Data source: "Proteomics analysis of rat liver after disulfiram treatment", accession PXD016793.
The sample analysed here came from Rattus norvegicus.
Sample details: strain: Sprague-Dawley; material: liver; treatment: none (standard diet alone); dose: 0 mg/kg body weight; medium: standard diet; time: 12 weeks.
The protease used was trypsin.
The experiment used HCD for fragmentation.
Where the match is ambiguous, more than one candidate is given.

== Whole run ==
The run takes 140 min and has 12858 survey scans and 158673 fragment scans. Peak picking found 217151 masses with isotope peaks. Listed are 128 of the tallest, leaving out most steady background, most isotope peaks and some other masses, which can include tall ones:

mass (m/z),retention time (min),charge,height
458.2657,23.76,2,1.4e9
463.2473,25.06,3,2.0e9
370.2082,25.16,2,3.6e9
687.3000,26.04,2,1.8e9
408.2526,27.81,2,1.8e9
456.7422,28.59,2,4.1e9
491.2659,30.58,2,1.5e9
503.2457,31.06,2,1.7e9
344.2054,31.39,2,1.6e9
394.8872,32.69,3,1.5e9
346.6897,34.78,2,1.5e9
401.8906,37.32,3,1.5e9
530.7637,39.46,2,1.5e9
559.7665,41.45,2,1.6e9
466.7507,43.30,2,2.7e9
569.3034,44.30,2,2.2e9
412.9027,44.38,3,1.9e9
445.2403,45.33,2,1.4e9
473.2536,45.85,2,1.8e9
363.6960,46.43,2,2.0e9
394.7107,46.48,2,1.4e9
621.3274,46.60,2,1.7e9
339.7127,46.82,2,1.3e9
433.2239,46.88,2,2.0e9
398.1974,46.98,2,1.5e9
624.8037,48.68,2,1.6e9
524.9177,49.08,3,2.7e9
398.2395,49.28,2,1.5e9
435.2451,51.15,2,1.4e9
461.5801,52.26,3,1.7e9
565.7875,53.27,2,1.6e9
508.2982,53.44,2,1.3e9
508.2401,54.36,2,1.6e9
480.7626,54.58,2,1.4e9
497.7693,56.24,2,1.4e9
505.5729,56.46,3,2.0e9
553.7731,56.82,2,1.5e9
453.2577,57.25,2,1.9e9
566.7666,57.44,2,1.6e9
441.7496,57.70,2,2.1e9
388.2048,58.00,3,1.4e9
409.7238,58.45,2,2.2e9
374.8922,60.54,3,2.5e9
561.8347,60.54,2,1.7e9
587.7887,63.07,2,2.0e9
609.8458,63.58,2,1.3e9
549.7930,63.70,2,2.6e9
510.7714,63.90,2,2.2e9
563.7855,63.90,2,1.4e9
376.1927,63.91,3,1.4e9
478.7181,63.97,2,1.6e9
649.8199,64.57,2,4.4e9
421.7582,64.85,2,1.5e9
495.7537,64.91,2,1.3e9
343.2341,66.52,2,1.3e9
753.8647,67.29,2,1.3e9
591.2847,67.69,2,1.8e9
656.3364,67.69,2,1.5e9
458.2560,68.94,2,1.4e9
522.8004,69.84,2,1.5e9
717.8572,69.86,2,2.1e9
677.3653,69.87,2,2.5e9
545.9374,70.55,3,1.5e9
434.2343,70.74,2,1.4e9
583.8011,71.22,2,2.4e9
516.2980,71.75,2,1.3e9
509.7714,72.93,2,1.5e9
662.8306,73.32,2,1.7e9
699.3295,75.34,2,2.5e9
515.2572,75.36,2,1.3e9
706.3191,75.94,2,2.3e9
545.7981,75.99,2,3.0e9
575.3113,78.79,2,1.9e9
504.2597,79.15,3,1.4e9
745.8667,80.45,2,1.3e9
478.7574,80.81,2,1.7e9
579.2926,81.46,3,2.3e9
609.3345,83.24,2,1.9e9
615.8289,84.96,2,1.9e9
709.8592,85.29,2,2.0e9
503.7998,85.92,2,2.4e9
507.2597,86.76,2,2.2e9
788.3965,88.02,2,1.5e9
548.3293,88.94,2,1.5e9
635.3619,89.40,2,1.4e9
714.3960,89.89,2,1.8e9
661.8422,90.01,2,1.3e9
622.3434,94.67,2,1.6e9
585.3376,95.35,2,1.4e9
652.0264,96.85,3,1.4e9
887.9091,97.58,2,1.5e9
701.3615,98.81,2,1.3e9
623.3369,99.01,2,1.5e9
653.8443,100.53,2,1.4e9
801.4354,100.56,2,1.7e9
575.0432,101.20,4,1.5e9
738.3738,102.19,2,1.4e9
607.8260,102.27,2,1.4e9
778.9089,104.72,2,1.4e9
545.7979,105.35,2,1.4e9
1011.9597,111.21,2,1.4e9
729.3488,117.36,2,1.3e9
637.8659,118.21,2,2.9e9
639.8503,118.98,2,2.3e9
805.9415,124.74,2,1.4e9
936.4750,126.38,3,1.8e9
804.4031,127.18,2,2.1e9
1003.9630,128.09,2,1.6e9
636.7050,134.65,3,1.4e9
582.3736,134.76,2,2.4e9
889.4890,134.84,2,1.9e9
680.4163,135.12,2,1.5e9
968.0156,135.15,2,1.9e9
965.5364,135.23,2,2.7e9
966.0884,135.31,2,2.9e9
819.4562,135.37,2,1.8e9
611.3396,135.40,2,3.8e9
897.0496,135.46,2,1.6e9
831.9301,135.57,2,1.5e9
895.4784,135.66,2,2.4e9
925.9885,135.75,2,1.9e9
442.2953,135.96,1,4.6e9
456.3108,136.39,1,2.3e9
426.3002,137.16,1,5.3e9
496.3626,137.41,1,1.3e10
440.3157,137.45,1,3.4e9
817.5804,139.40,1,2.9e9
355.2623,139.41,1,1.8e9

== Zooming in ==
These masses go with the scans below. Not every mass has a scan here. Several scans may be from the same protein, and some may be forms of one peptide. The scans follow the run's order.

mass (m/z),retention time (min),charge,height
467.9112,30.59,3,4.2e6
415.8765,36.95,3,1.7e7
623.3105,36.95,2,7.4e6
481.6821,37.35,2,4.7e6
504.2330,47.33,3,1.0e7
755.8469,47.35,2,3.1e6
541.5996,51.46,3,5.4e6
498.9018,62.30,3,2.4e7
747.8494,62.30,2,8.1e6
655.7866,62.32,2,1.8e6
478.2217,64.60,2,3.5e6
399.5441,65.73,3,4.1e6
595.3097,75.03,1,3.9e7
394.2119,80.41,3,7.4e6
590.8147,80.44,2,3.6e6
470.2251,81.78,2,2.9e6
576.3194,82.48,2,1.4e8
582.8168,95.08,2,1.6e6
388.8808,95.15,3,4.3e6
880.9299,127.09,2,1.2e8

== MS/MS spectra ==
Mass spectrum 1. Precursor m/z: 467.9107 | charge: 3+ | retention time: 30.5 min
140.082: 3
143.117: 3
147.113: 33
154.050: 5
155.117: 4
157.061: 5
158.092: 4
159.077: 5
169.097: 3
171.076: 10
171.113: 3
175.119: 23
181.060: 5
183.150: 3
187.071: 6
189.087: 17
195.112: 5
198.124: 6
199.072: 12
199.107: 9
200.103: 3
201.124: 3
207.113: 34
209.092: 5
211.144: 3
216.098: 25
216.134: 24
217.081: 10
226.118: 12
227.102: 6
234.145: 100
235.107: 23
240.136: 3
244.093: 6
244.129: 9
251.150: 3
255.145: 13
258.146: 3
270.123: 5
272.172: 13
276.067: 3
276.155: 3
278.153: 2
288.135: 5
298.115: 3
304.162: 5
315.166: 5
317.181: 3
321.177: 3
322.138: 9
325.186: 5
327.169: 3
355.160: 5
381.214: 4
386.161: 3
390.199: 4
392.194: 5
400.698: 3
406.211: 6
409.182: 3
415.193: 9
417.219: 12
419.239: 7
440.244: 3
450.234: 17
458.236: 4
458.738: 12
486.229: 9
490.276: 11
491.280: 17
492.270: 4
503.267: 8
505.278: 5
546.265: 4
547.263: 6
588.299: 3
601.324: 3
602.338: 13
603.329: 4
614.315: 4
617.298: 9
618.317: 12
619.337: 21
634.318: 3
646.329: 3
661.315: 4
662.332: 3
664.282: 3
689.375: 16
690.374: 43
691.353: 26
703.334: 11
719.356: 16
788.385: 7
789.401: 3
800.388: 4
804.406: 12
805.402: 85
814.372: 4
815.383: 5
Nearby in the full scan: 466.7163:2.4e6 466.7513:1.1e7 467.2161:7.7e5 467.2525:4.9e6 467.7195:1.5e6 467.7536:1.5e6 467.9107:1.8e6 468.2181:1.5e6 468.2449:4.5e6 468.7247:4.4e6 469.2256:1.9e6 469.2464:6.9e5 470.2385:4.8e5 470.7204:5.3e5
Marked peaks:
147.113 y1
235.107 b4-NH3^2
278.153 y2
327.169 b6-H2O^2
392.194 y3
400.698 b7^2
415.193 b3
450.234 y8-NH3^2
458.236 a4
486.229 b4
505.278 y4
602.338 y5
614.315 b5
788.385 y7
800.388 b7
Ranking:
- REEAKGEPINMK (0.90)
Source protein: Cytochrome P450 3A18 (Cyp3a18, Q64581)

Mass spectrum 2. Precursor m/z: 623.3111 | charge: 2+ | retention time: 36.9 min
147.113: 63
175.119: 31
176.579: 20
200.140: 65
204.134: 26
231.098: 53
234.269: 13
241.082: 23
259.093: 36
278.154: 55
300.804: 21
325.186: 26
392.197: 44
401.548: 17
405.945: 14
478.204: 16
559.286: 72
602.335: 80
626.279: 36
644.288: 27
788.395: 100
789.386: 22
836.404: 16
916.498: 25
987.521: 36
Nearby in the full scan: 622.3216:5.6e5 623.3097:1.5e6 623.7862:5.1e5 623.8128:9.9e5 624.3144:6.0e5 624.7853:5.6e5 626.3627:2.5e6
Compared with scan 1, the neutral mass is about 156.10 Da lighter. Recurring here: scan 1's y1, y2, y3, y5 and y7. Moved by the same mass: scan 1's b3 to 259.093 (b2 here), b7 to 644.288 (b6 here).
Marked peaks:
147.113 y1
200.140 int(AK)
231.098 a2
241.082 b2-H2O
259.093 b2
278.154 y2
325.186 int(PIN)
392.197 y3
602.335 y5
626.279 b6-H2O
644.288 b6
788.395 y7
836.404 b8-H2O
916.498 y8
987.521 y9
Ranking:
- EEAKGEPINMK (0.99)
Source protein: Cytochrome P450 3A18 (Cyp3a18, Q64581)

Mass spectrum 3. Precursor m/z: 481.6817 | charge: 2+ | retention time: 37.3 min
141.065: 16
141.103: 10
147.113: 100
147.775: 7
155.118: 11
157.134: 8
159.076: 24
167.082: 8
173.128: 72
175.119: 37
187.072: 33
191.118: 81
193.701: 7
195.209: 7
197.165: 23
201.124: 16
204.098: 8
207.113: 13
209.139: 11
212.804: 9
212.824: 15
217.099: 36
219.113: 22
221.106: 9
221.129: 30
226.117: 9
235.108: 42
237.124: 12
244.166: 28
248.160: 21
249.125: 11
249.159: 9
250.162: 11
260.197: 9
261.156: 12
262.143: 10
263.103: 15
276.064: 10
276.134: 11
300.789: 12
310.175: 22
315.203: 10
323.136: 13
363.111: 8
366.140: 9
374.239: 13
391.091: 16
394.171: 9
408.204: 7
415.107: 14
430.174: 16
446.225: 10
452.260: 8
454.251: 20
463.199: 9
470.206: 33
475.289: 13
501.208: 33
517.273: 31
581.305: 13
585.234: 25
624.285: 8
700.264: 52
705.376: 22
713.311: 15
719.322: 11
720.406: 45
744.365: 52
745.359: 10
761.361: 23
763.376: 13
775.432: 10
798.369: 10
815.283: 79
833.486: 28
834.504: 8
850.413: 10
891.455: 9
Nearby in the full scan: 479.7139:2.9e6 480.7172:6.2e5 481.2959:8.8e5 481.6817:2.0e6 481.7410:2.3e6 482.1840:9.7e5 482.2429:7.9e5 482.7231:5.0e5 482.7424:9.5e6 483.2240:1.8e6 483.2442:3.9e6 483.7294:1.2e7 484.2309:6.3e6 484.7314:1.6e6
Marked peaks:
147.113 y1
235.108 a2
263.103 b2
310.175 y2
391.091 int(DDC[Carbamidomethyl])
470.206 y3
585.234 y4
700.264 y5
815.283 y6
Ranking:
- FDDDC[Carbamidomethyl]YK (0.99)
Source protein: Cytochrome P450 3A18 (Cyp3a18, Q64581)

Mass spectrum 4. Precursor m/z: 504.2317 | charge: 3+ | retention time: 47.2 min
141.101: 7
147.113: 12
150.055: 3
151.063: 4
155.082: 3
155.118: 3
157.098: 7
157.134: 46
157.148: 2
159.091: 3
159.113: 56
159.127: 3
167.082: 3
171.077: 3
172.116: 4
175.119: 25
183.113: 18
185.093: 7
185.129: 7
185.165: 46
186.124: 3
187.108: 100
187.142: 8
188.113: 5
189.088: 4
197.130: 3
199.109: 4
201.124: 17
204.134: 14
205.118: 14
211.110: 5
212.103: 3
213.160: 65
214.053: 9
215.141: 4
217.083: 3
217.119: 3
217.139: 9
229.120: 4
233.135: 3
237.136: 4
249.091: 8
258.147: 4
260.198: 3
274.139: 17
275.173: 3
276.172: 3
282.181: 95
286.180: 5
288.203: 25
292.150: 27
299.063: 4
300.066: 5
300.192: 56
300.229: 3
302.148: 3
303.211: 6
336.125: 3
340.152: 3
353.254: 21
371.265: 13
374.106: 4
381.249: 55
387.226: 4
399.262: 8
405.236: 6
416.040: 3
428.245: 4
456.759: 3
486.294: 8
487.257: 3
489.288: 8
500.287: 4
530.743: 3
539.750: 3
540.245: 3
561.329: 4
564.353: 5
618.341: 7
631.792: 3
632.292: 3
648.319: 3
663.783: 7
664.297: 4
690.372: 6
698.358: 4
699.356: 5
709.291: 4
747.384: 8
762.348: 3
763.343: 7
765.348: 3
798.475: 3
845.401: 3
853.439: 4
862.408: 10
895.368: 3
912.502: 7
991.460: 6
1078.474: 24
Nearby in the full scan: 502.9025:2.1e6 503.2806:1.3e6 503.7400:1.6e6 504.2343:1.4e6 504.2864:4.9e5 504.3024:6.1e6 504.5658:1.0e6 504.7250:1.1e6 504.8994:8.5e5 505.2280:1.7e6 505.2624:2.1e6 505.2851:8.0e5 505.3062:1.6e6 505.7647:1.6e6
Marked peaks:
157.134 a2
159.091 W immonium
175.119 y1
185.129 b2
286.180 b3
303.211 y2
489.288 y3
530.743 y8-H2O^2
539.750 y8^2
618.341 y4
631.792 y10-CH4SO^2
632.292 y10-CH4SO^2 isotope
663.783 y10^2
747.384 y5
862.408 y6
991.460 y7
1078.474 y8
Ranking:
- AITM[Oxidation]SEDEEWKR (0.99)
Source protein: Cytochrome P450 3A18 (Cyp3a18, Q64581)

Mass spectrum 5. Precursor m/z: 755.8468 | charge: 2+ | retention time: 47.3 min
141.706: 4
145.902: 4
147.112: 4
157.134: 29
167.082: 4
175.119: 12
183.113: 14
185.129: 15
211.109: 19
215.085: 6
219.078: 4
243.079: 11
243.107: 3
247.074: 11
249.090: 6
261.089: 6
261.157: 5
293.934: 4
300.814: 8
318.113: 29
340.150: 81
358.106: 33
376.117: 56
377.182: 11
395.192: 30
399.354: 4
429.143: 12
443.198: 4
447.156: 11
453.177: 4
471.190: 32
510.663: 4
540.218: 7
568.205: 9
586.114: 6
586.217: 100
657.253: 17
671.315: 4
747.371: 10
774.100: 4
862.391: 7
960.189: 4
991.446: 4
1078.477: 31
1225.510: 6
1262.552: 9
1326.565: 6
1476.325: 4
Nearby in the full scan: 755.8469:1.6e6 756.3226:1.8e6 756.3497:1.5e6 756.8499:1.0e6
The same neutral mass as scan 4, at another charge and at about the same time. Shared peaks include scan 4's b2, y1, y5, y6, y7 and y8.
Marked peaks:
157.134 a2
175.119 y1
185.129 b2
747.371 y5
862.391 y6
991.446 y7
1078.477 y8
1225.510 y9
1326.565 y10
Ranking:
- AITM[Oxidation]SEDEEWKR (0.99)
Source protein: Cytochrome P450 3A18 (Cyp3a18, Q64581)

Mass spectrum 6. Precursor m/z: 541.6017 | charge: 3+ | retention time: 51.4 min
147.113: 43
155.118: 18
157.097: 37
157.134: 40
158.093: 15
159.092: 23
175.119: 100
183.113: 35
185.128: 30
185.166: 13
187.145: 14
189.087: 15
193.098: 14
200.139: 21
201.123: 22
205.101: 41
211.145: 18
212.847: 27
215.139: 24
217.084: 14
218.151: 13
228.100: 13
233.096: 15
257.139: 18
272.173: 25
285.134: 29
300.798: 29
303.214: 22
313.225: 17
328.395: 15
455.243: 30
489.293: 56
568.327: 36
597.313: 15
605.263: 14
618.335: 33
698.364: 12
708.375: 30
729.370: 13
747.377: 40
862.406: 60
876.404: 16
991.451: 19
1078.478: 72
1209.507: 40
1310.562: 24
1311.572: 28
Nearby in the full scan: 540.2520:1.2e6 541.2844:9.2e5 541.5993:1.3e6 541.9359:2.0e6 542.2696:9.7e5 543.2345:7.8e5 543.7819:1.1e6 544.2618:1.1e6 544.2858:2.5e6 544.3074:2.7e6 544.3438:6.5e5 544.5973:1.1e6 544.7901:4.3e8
Against scan 5, the neutral mass is about 112.10 Da heavier. Recurring here: scan 5's y1, y5, y6, y7 and y8.
Marked peaks:
157.134 int(AI-CO)
158.093 y1-NH3
159.092 W immonium
175.119 y1
183.113 b2-NH3
185.128 int(AI)
187.145 int(IT-CO)
189.087 int(SE-CO)
200.139 b2
205.101 int(TM-CO)
215.139 int(IT)
217.084 int(SE)
233.096 int(TM)
303.214 y2
313.225 b3
489.293 y3
605.263 y9^2
618.335 y4
729.370 y5-H2O
747.377 y5
862.406 y6
876.404 b8
991.451 y7
1078.478 y8
1209.507 y9
1310.562 y10
1311.572 y10 isotope
Ranking:
- KAITMSEDEEWKR (0.99)
Source protein: Cytochrome P450 3A18 (Cyp3a18, Q64581)

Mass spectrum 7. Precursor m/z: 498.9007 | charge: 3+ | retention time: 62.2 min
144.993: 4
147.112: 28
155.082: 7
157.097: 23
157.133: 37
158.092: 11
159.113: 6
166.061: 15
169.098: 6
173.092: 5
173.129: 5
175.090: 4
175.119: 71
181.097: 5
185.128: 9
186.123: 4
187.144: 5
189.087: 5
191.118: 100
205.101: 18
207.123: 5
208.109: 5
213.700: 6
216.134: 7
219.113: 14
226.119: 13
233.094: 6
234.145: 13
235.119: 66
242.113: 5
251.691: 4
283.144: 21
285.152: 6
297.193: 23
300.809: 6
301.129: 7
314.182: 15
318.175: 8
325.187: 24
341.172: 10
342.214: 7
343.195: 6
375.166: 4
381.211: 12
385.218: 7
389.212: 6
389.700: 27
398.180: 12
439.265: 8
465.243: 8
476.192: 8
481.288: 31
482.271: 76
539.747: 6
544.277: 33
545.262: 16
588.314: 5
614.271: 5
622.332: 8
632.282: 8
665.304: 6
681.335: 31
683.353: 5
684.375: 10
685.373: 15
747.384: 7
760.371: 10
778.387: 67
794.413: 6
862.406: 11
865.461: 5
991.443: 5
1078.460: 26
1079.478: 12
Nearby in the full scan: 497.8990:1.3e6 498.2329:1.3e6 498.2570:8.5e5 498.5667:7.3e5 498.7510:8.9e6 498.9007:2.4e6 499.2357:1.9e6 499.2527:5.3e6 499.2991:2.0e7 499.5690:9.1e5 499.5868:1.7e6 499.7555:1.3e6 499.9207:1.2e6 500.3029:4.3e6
Relative to scan 4, the neutral mass is about 15.99 Da lighter. Shared peaks include scan 4's b2, y1, y5, y6, y7, y8 and y8^2.
Marked peaks:
157.133 a2
158.092 y1-NH3
175.119 y1
185.128 b2
539.747 y8^2
747.384 y5
862.406 y6
991.443 y7
1078.460 y8
Ranking:
- AITMSEDEEWKR (0.98)
Source protein: Cytochrome P450 3A18 (Cyp3a18, Q64581)
Another precursor seems to contribute: AFPHYFSK (2+), giving y1 147.112, b2 219.113, y2 234.145, y3 381.211, y4 544.277, y5 681.335, y6 778.387

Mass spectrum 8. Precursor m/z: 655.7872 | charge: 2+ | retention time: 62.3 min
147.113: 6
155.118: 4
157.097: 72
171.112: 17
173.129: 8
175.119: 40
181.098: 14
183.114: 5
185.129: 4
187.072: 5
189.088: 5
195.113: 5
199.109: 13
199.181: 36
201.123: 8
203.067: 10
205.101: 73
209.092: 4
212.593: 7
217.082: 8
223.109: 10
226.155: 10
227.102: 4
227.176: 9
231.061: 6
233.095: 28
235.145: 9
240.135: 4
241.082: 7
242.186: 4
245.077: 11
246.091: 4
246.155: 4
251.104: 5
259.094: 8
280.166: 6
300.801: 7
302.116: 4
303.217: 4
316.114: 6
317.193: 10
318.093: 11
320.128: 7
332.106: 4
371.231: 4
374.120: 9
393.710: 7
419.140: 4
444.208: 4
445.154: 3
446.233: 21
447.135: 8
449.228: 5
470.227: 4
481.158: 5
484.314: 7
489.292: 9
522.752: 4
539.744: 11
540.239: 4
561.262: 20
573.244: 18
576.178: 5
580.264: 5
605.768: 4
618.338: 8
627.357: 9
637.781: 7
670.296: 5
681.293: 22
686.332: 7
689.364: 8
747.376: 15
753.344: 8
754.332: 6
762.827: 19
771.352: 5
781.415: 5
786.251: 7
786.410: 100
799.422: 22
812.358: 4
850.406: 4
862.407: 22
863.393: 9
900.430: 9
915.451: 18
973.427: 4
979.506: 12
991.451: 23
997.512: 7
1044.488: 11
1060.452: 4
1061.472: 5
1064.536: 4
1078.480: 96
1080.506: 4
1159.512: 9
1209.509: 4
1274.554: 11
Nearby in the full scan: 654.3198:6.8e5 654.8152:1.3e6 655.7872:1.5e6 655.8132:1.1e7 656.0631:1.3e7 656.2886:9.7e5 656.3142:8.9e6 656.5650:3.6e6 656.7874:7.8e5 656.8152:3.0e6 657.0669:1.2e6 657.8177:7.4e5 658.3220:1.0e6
Relative to scan 7, this peptide measures about 184.12 Da lighter. The two peak together, so the shorter may have broken off the longer in the ion source. The peaks in common include that scan's y1, y5, y6, y7, y8 and y8^2.
Marked peaks:
175.119 y1
205.101 a2
233.095 b2
302.116 b3-H2O
303.217 y2
320.128 b3
374.120 int(EDE)
489.292 y3
539.744 y8^2
618.338 y4
747.376 y5
862.407 y6
973.427 y7-H2O
991.451 y7
1078.480 y8
1209.509 y9
Ranking:
- TMSEDEEWKR (0.99)
Source protein: Cytochrome P450 3A18 (Cyp3a18, Q64581)

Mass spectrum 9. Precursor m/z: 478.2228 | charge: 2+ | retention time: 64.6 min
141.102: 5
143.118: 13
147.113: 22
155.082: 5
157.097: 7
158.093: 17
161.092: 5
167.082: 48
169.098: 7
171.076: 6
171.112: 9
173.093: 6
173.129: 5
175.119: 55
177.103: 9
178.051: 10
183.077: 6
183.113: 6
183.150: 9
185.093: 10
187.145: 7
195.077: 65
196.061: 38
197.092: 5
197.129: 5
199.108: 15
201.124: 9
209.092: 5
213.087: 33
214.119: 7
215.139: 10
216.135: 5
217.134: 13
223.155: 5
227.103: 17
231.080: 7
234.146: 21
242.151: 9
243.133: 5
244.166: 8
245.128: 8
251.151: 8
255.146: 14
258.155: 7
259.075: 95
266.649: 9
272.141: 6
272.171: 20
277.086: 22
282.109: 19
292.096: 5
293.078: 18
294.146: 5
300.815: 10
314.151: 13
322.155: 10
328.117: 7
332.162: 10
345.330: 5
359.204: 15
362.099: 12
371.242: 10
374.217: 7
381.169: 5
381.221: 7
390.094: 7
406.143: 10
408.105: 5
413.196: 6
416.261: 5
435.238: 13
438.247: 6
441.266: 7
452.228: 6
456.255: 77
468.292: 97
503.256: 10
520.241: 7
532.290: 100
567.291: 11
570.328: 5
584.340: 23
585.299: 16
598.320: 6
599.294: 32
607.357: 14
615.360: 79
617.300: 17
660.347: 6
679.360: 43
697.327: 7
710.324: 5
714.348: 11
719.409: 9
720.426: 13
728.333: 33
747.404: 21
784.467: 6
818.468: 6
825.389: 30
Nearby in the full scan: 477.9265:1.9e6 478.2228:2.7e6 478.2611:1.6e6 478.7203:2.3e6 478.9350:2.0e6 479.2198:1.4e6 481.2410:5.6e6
Marked peaks:
158.093 y1-NH3
175.119 y1
213.087 b2-CH4SO
258.155 y2-CH4SO
259.075 b2-H2O
266.649 y4^2
277.086 b2
322.155 y2
371.242 y3-CH4SO
406.143 b3-H2O
435.238 y3
468.292 y4-CH4SO
532.290 y4
615.360 y5-CH4SO
679.360 y5
Ranking:
- EM[Oxidation]FPLM[Oxidation]R (0.99)
Source protein: Cytochrome P450 3A18 (Cyp3a18, Q64581)
Another precursor seems to contribute: KVAVADYVEPSPR (3+), giving y2 272.171, y3 359.204, y4 456.255, b6 584.340, y5 585.299, b7 747.404

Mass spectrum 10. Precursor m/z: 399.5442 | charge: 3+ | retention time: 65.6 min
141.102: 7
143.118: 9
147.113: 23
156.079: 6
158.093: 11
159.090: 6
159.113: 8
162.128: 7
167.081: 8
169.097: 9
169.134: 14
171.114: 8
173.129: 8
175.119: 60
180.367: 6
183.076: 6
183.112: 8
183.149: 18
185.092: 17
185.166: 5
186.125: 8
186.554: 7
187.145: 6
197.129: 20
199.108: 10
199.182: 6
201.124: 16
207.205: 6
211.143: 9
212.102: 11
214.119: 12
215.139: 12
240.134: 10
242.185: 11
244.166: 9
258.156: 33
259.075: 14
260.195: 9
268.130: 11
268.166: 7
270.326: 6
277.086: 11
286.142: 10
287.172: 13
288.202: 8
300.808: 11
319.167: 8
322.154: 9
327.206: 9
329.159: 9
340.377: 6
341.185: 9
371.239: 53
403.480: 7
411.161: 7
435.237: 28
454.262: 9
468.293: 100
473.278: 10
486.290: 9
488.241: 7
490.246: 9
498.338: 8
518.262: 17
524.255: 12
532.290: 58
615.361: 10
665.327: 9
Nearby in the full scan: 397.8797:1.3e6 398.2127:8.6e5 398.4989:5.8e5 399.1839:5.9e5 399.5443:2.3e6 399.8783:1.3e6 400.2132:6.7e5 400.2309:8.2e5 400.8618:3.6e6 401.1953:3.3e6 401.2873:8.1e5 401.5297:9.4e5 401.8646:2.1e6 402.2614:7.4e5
Compared with scan 9, the neutral mass is about 241.18 Da heavier. Shared peaks include that scan's y1, y2, y3 and y4. Shifted by that mass: scan 9's b2 to 518.262 (b4 here).
Marked peaks:
158.093 y1-NH3
175.119 y1
242.185 b2
258.156 y2-CH4SO
322.154 y2
371.239 y3-CH4SO
435.237 y3
454.262 b4-CH4SO
468.293 y4-CH4SO
518.262 b4
532.290 y4
615.361 y5-CH4SO
665.327 b5
Ranking:
- LKEM[Oxidation]FPLM[Oxidation]R (0.99)
Source protein: Cytochrome P450 3A18 (Cyp3a18, Q64581)

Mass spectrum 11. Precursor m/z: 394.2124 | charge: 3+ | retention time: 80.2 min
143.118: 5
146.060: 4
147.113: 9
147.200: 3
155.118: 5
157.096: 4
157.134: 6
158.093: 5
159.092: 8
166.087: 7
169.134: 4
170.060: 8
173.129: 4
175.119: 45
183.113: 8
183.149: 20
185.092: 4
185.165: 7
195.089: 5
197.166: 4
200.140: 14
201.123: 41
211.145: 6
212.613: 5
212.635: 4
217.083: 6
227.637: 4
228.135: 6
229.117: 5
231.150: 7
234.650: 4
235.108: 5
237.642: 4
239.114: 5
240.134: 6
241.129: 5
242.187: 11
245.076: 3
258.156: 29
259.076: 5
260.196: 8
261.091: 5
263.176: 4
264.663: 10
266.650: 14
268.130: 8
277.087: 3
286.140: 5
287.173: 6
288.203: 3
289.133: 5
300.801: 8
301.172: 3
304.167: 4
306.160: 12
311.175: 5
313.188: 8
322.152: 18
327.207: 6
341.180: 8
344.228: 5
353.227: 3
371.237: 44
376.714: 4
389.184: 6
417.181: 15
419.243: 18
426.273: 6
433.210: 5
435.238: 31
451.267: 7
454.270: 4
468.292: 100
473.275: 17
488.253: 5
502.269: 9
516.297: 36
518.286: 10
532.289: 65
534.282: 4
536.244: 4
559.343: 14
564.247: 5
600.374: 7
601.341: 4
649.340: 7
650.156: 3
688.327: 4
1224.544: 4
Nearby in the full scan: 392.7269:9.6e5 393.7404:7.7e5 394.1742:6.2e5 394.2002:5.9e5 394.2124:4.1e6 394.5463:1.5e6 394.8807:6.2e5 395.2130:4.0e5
Against scan 10, the neutral mass is about 16.00 Da lighter. Recurring here: scan 10's b2, y1, y2, y3 and y4. Shifted by that mass: scan 10's b4 to 502.269, b5 to 649.340.
Marked peaks:
158.093 y1-NH3
175.119 y1
234.650 y4-CH4SO^2
242.187 b2
258.156 y2-CH4SO
266.650 y4^2
322.152 y2
389.184 int(KEM)
435.238 y3
468.292 y4-CH4SO
502.269 b4
532.289 y4
649.340 b5
Ranking:
- LKEMFPLM[Oxidation]R (0.95)
Source protein: Cytochrome P450 3A18 (Cyp3a18, Q64581)

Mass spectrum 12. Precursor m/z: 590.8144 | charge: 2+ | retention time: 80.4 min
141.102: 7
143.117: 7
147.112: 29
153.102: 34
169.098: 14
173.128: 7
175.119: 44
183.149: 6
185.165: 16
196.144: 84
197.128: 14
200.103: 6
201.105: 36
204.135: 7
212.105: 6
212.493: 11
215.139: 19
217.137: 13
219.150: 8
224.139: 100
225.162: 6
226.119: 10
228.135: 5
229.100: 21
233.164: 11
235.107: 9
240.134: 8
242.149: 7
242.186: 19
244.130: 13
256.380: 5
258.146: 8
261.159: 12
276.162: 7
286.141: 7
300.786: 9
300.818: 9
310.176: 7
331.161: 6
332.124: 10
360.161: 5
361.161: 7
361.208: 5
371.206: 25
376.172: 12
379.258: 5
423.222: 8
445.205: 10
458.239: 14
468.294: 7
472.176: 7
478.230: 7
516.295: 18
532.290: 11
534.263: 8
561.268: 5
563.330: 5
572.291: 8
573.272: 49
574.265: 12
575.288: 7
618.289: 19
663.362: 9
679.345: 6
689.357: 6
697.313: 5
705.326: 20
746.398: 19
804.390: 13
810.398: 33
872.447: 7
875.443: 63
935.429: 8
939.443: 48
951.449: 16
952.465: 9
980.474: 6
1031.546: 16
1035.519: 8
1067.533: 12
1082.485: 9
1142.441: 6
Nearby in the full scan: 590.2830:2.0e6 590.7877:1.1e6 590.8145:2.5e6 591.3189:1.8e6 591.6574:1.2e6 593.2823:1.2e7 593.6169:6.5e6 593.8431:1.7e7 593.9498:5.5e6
Against scan 10, this peptide measures about 16.00 Da lighter. Recurring here: that scan's b2 and y1. Moved by the same mass: scan 10's y4 to 516.295.
Marked peaks:
175.119 y1
225.162 b2-NH3
242.186 b2
516.295 y4
534.263 y8^2
663.362 y5
746.398 y6-CH4SO
810.398 y6
875.443 y7-CH4SO
939.443 y7
1067.533 y8
Ranking:
- LKEM[Oxidation]FPLMR (0.95)
Source protein: Cytochrome P450 3A18 (Cyp3a18, Q64581)

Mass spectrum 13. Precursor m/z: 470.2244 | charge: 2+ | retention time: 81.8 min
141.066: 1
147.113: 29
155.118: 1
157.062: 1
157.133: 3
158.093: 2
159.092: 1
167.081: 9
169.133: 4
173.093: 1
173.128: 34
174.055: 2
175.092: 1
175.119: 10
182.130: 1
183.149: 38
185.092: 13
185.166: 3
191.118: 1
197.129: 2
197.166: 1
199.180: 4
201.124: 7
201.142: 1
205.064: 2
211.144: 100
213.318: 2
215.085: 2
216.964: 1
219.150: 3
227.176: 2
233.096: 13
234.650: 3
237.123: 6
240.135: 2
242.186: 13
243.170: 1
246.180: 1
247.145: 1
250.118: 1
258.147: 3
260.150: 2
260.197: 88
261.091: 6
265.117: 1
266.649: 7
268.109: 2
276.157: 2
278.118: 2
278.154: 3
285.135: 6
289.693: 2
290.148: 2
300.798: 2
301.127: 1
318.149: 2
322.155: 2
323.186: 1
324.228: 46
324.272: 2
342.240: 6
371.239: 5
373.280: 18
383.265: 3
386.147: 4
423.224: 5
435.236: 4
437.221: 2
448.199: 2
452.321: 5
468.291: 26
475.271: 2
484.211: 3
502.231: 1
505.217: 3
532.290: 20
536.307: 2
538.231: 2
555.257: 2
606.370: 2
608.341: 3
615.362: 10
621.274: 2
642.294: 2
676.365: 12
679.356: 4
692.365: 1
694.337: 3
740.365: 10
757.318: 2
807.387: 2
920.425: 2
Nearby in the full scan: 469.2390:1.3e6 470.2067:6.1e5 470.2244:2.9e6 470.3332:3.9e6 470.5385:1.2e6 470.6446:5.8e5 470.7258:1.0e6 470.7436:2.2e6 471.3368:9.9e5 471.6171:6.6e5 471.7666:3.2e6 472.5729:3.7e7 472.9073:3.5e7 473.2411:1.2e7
Against scan 9, this peptide measures about 16.00 Da lighter. The peaks in common include scan 9's y1, y2, y3, y4, y4^2 and y5. Shifted by that mass: scan 9's b2 to 261.091.
Marked peaks:
158.093 y1-NH3
175.119 y1
233.096 a2
234.650 y4-CH4SO^2
261.091 b2
266.649 y4^2
322.155 y2
371.239 y3-CH4SO
435.236 y3
468.291 y4-CH4SO
505.217 b4
532.290 y4
615.362 y5-CH4SO
679.356 y5
Ranking:
- EMFPLM[Oxidation]R (0.90)
Source protein: Cytochrome P450 3A18 (Cyp3a18, Q64581)
Another precursor seems to contribute: SLGM[Oxidation]IFEK (2+), giving y1 147.113, b2 201.124, b3 258.147, y2 276.157, y3 423.224, y4 536.307, y6 740.365

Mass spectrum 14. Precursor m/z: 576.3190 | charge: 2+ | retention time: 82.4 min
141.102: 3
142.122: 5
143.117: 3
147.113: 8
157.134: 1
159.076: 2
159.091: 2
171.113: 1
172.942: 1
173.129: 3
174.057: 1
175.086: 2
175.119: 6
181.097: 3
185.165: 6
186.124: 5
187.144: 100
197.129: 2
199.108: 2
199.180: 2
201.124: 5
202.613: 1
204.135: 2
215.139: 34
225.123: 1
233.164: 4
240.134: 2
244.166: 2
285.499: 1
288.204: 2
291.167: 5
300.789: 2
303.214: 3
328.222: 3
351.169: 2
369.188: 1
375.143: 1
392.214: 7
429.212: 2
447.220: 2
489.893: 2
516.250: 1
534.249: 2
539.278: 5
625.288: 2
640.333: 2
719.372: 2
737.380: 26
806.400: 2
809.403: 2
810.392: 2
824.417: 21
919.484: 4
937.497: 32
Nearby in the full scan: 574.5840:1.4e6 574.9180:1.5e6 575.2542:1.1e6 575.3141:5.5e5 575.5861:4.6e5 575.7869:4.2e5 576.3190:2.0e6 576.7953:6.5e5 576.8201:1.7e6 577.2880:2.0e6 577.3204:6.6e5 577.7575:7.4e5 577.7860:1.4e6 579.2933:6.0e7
Marked peaks:
147.113 y1
171.113 int(PT-CO)
173.129 int(LS-CO)
181.097 int(PT-H2O)
186.124 y2-H2O
187.144 a2
197.129 b2-H2O
199.108 int(PT)
201.124 int(LS)
204.135 y2
215.139 b2
291.167 y3
328.222 b3
392.214 y4
447.220 int(PTFT)
539.278 y5
640.333 y6
719.372 y7-H2O
737.380 y7
806.400 y8-H2O
824.417 y8
919.484 y9-H2O
937.497 y9
Ranking:
- TILSPTFTSGK (0.70)
- TLLSPTFTSGK (0.25)
I/L variants: identical fragment masses.
Source protein: Cytochrome P450 3A18 (Cyp3a18, Q64581)

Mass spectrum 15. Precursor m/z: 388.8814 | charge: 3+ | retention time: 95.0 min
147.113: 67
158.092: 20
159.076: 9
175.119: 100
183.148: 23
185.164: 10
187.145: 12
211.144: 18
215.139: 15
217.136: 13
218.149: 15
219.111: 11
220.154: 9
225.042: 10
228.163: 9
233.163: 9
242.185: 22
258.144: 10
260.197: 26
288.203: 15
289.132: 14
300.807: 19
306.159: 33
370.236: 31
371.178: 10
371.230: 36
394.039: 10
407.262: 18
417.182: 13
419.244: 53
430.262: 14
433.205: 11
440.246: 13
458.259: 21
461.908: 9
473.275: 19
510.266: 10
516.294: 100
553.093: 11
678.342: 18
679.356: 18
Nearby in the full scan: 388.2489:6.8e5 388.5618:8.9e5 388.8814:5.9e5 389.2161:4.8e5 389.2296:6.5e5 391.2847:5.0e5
Relative to scan 12, this peptide measures about 15.99 Da lighter. The peaks in common include scan 12's b2, y1 and y4.
Marked peaks:
158.092 y1-NH3
175.119 y1
183.148 int(PL-CO)
211.144 int(PL)
242.185 b2
258.144 int(KE)
289.132 y2-NH3
306.159 y2
371.230 b3
419.244 y3
516.294 y4
Ranking:
- LKEMFPLMR (0.99)
Source protein: Cytochrome P450 3A18 (Cyp3a18, Q64581)

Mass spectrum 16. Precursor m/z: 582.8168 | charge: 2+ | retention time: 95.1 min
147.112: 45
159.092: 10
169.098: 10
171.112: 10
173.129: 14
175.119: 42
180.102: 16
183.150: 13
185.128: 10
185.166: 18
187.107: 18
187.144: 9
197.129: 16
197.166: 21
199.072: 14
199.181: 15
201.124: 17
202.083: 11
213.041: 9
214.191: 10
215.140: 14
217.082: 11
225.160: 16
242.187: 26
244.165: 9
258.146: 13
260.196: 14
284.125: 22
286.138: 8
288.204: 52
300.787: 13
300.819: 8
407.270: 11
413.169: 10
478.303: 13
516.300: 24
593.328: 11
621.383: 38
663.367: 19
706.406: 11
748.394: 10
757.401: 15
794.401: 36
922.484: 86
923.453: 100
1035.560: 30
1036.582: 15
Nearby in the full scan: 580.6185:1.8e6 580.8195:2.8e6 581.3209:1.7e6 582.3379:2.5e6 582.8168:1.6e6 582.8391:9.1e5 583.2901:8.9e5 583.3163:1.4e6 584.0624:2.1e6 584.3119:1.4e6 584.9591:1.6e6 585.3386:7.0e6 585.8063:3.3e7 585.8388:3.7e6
The same neutral mass as scan 15, at another charge and at about the same time. Recurring here: that scan's b2, y1 and y4.
Marked peaks:
175.119 y1
214.191 a2
225.160 b2-NH3
242.187 b2
516.300 y4
663.367 y5
794.401 y6
923.453 y7
Ranking:
- LKEMFPLMR (0.99)
Source protein: Cytochrome P450 3A18 (Cyp3a18, Q64581)

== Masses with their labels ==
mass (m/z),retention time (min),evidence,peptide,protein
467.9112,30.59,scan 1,REEAKGEPINMK,Cyp3a18
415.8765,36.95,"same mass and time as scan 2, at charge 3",EEAKGEPINMK,Cyp3a18
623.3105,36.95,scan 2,EEAKGEPINMK,Cyp3a18
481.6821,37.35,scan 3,FDDDC[Carbamidomethyl]YK,Cyp3a18
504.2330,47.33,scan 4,AITM[Oxidation]SEDEEWKR,Cyp3a18
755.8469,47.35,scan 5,AITM[Oxidation]SEDEEWKR,Cyp3a18
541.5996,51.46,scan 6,KAITMSEDEEWKR,Cyp3a18
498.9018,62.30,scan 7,AITMSEDEEWKR,Cyp3a18
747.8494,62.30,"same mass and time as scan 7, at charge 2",AITMSEDEEWKR,Cyp3a18
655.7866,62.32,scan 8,TMSEDEEWKR,Cyp3a18
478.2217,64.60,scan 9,EM[Oxidation]FPLM[Oxidation]R,Cyp3a18
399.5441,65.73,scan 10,LKEM[Oxidation]FPLM[Oxidation]R,Cyp3a18
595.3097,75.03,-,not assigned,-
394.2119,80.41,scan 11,LKEMFPLM[Oxidation]R,Cyp3a18
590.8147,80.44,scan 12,LKEM[Oxidation]FPLMR,Cyp3a18
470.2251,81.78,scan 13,EMFPLM[Oxidation]R,Cyp3a18
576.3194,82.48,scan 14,TILSPTFTSGK (I or L uncertain),Cyp3a18
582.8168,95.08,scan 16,LKEMFPLMR,Cyp3a18
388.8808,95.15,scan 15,LKEMFPLMR,Cyp3a18
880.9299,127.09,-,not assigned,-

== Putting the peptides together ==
- Scans 1, 2, 3, 4, 5, 6, 7, 8, 9, 10, 11, 12, 13, 14, 15 and 16: 9 peptides of Cytochrome P450 3A18 (Cyp3a18, Q64581). These scans cover residues 60-66, 116-128, 131-150 and 162-173 of its 497 residues.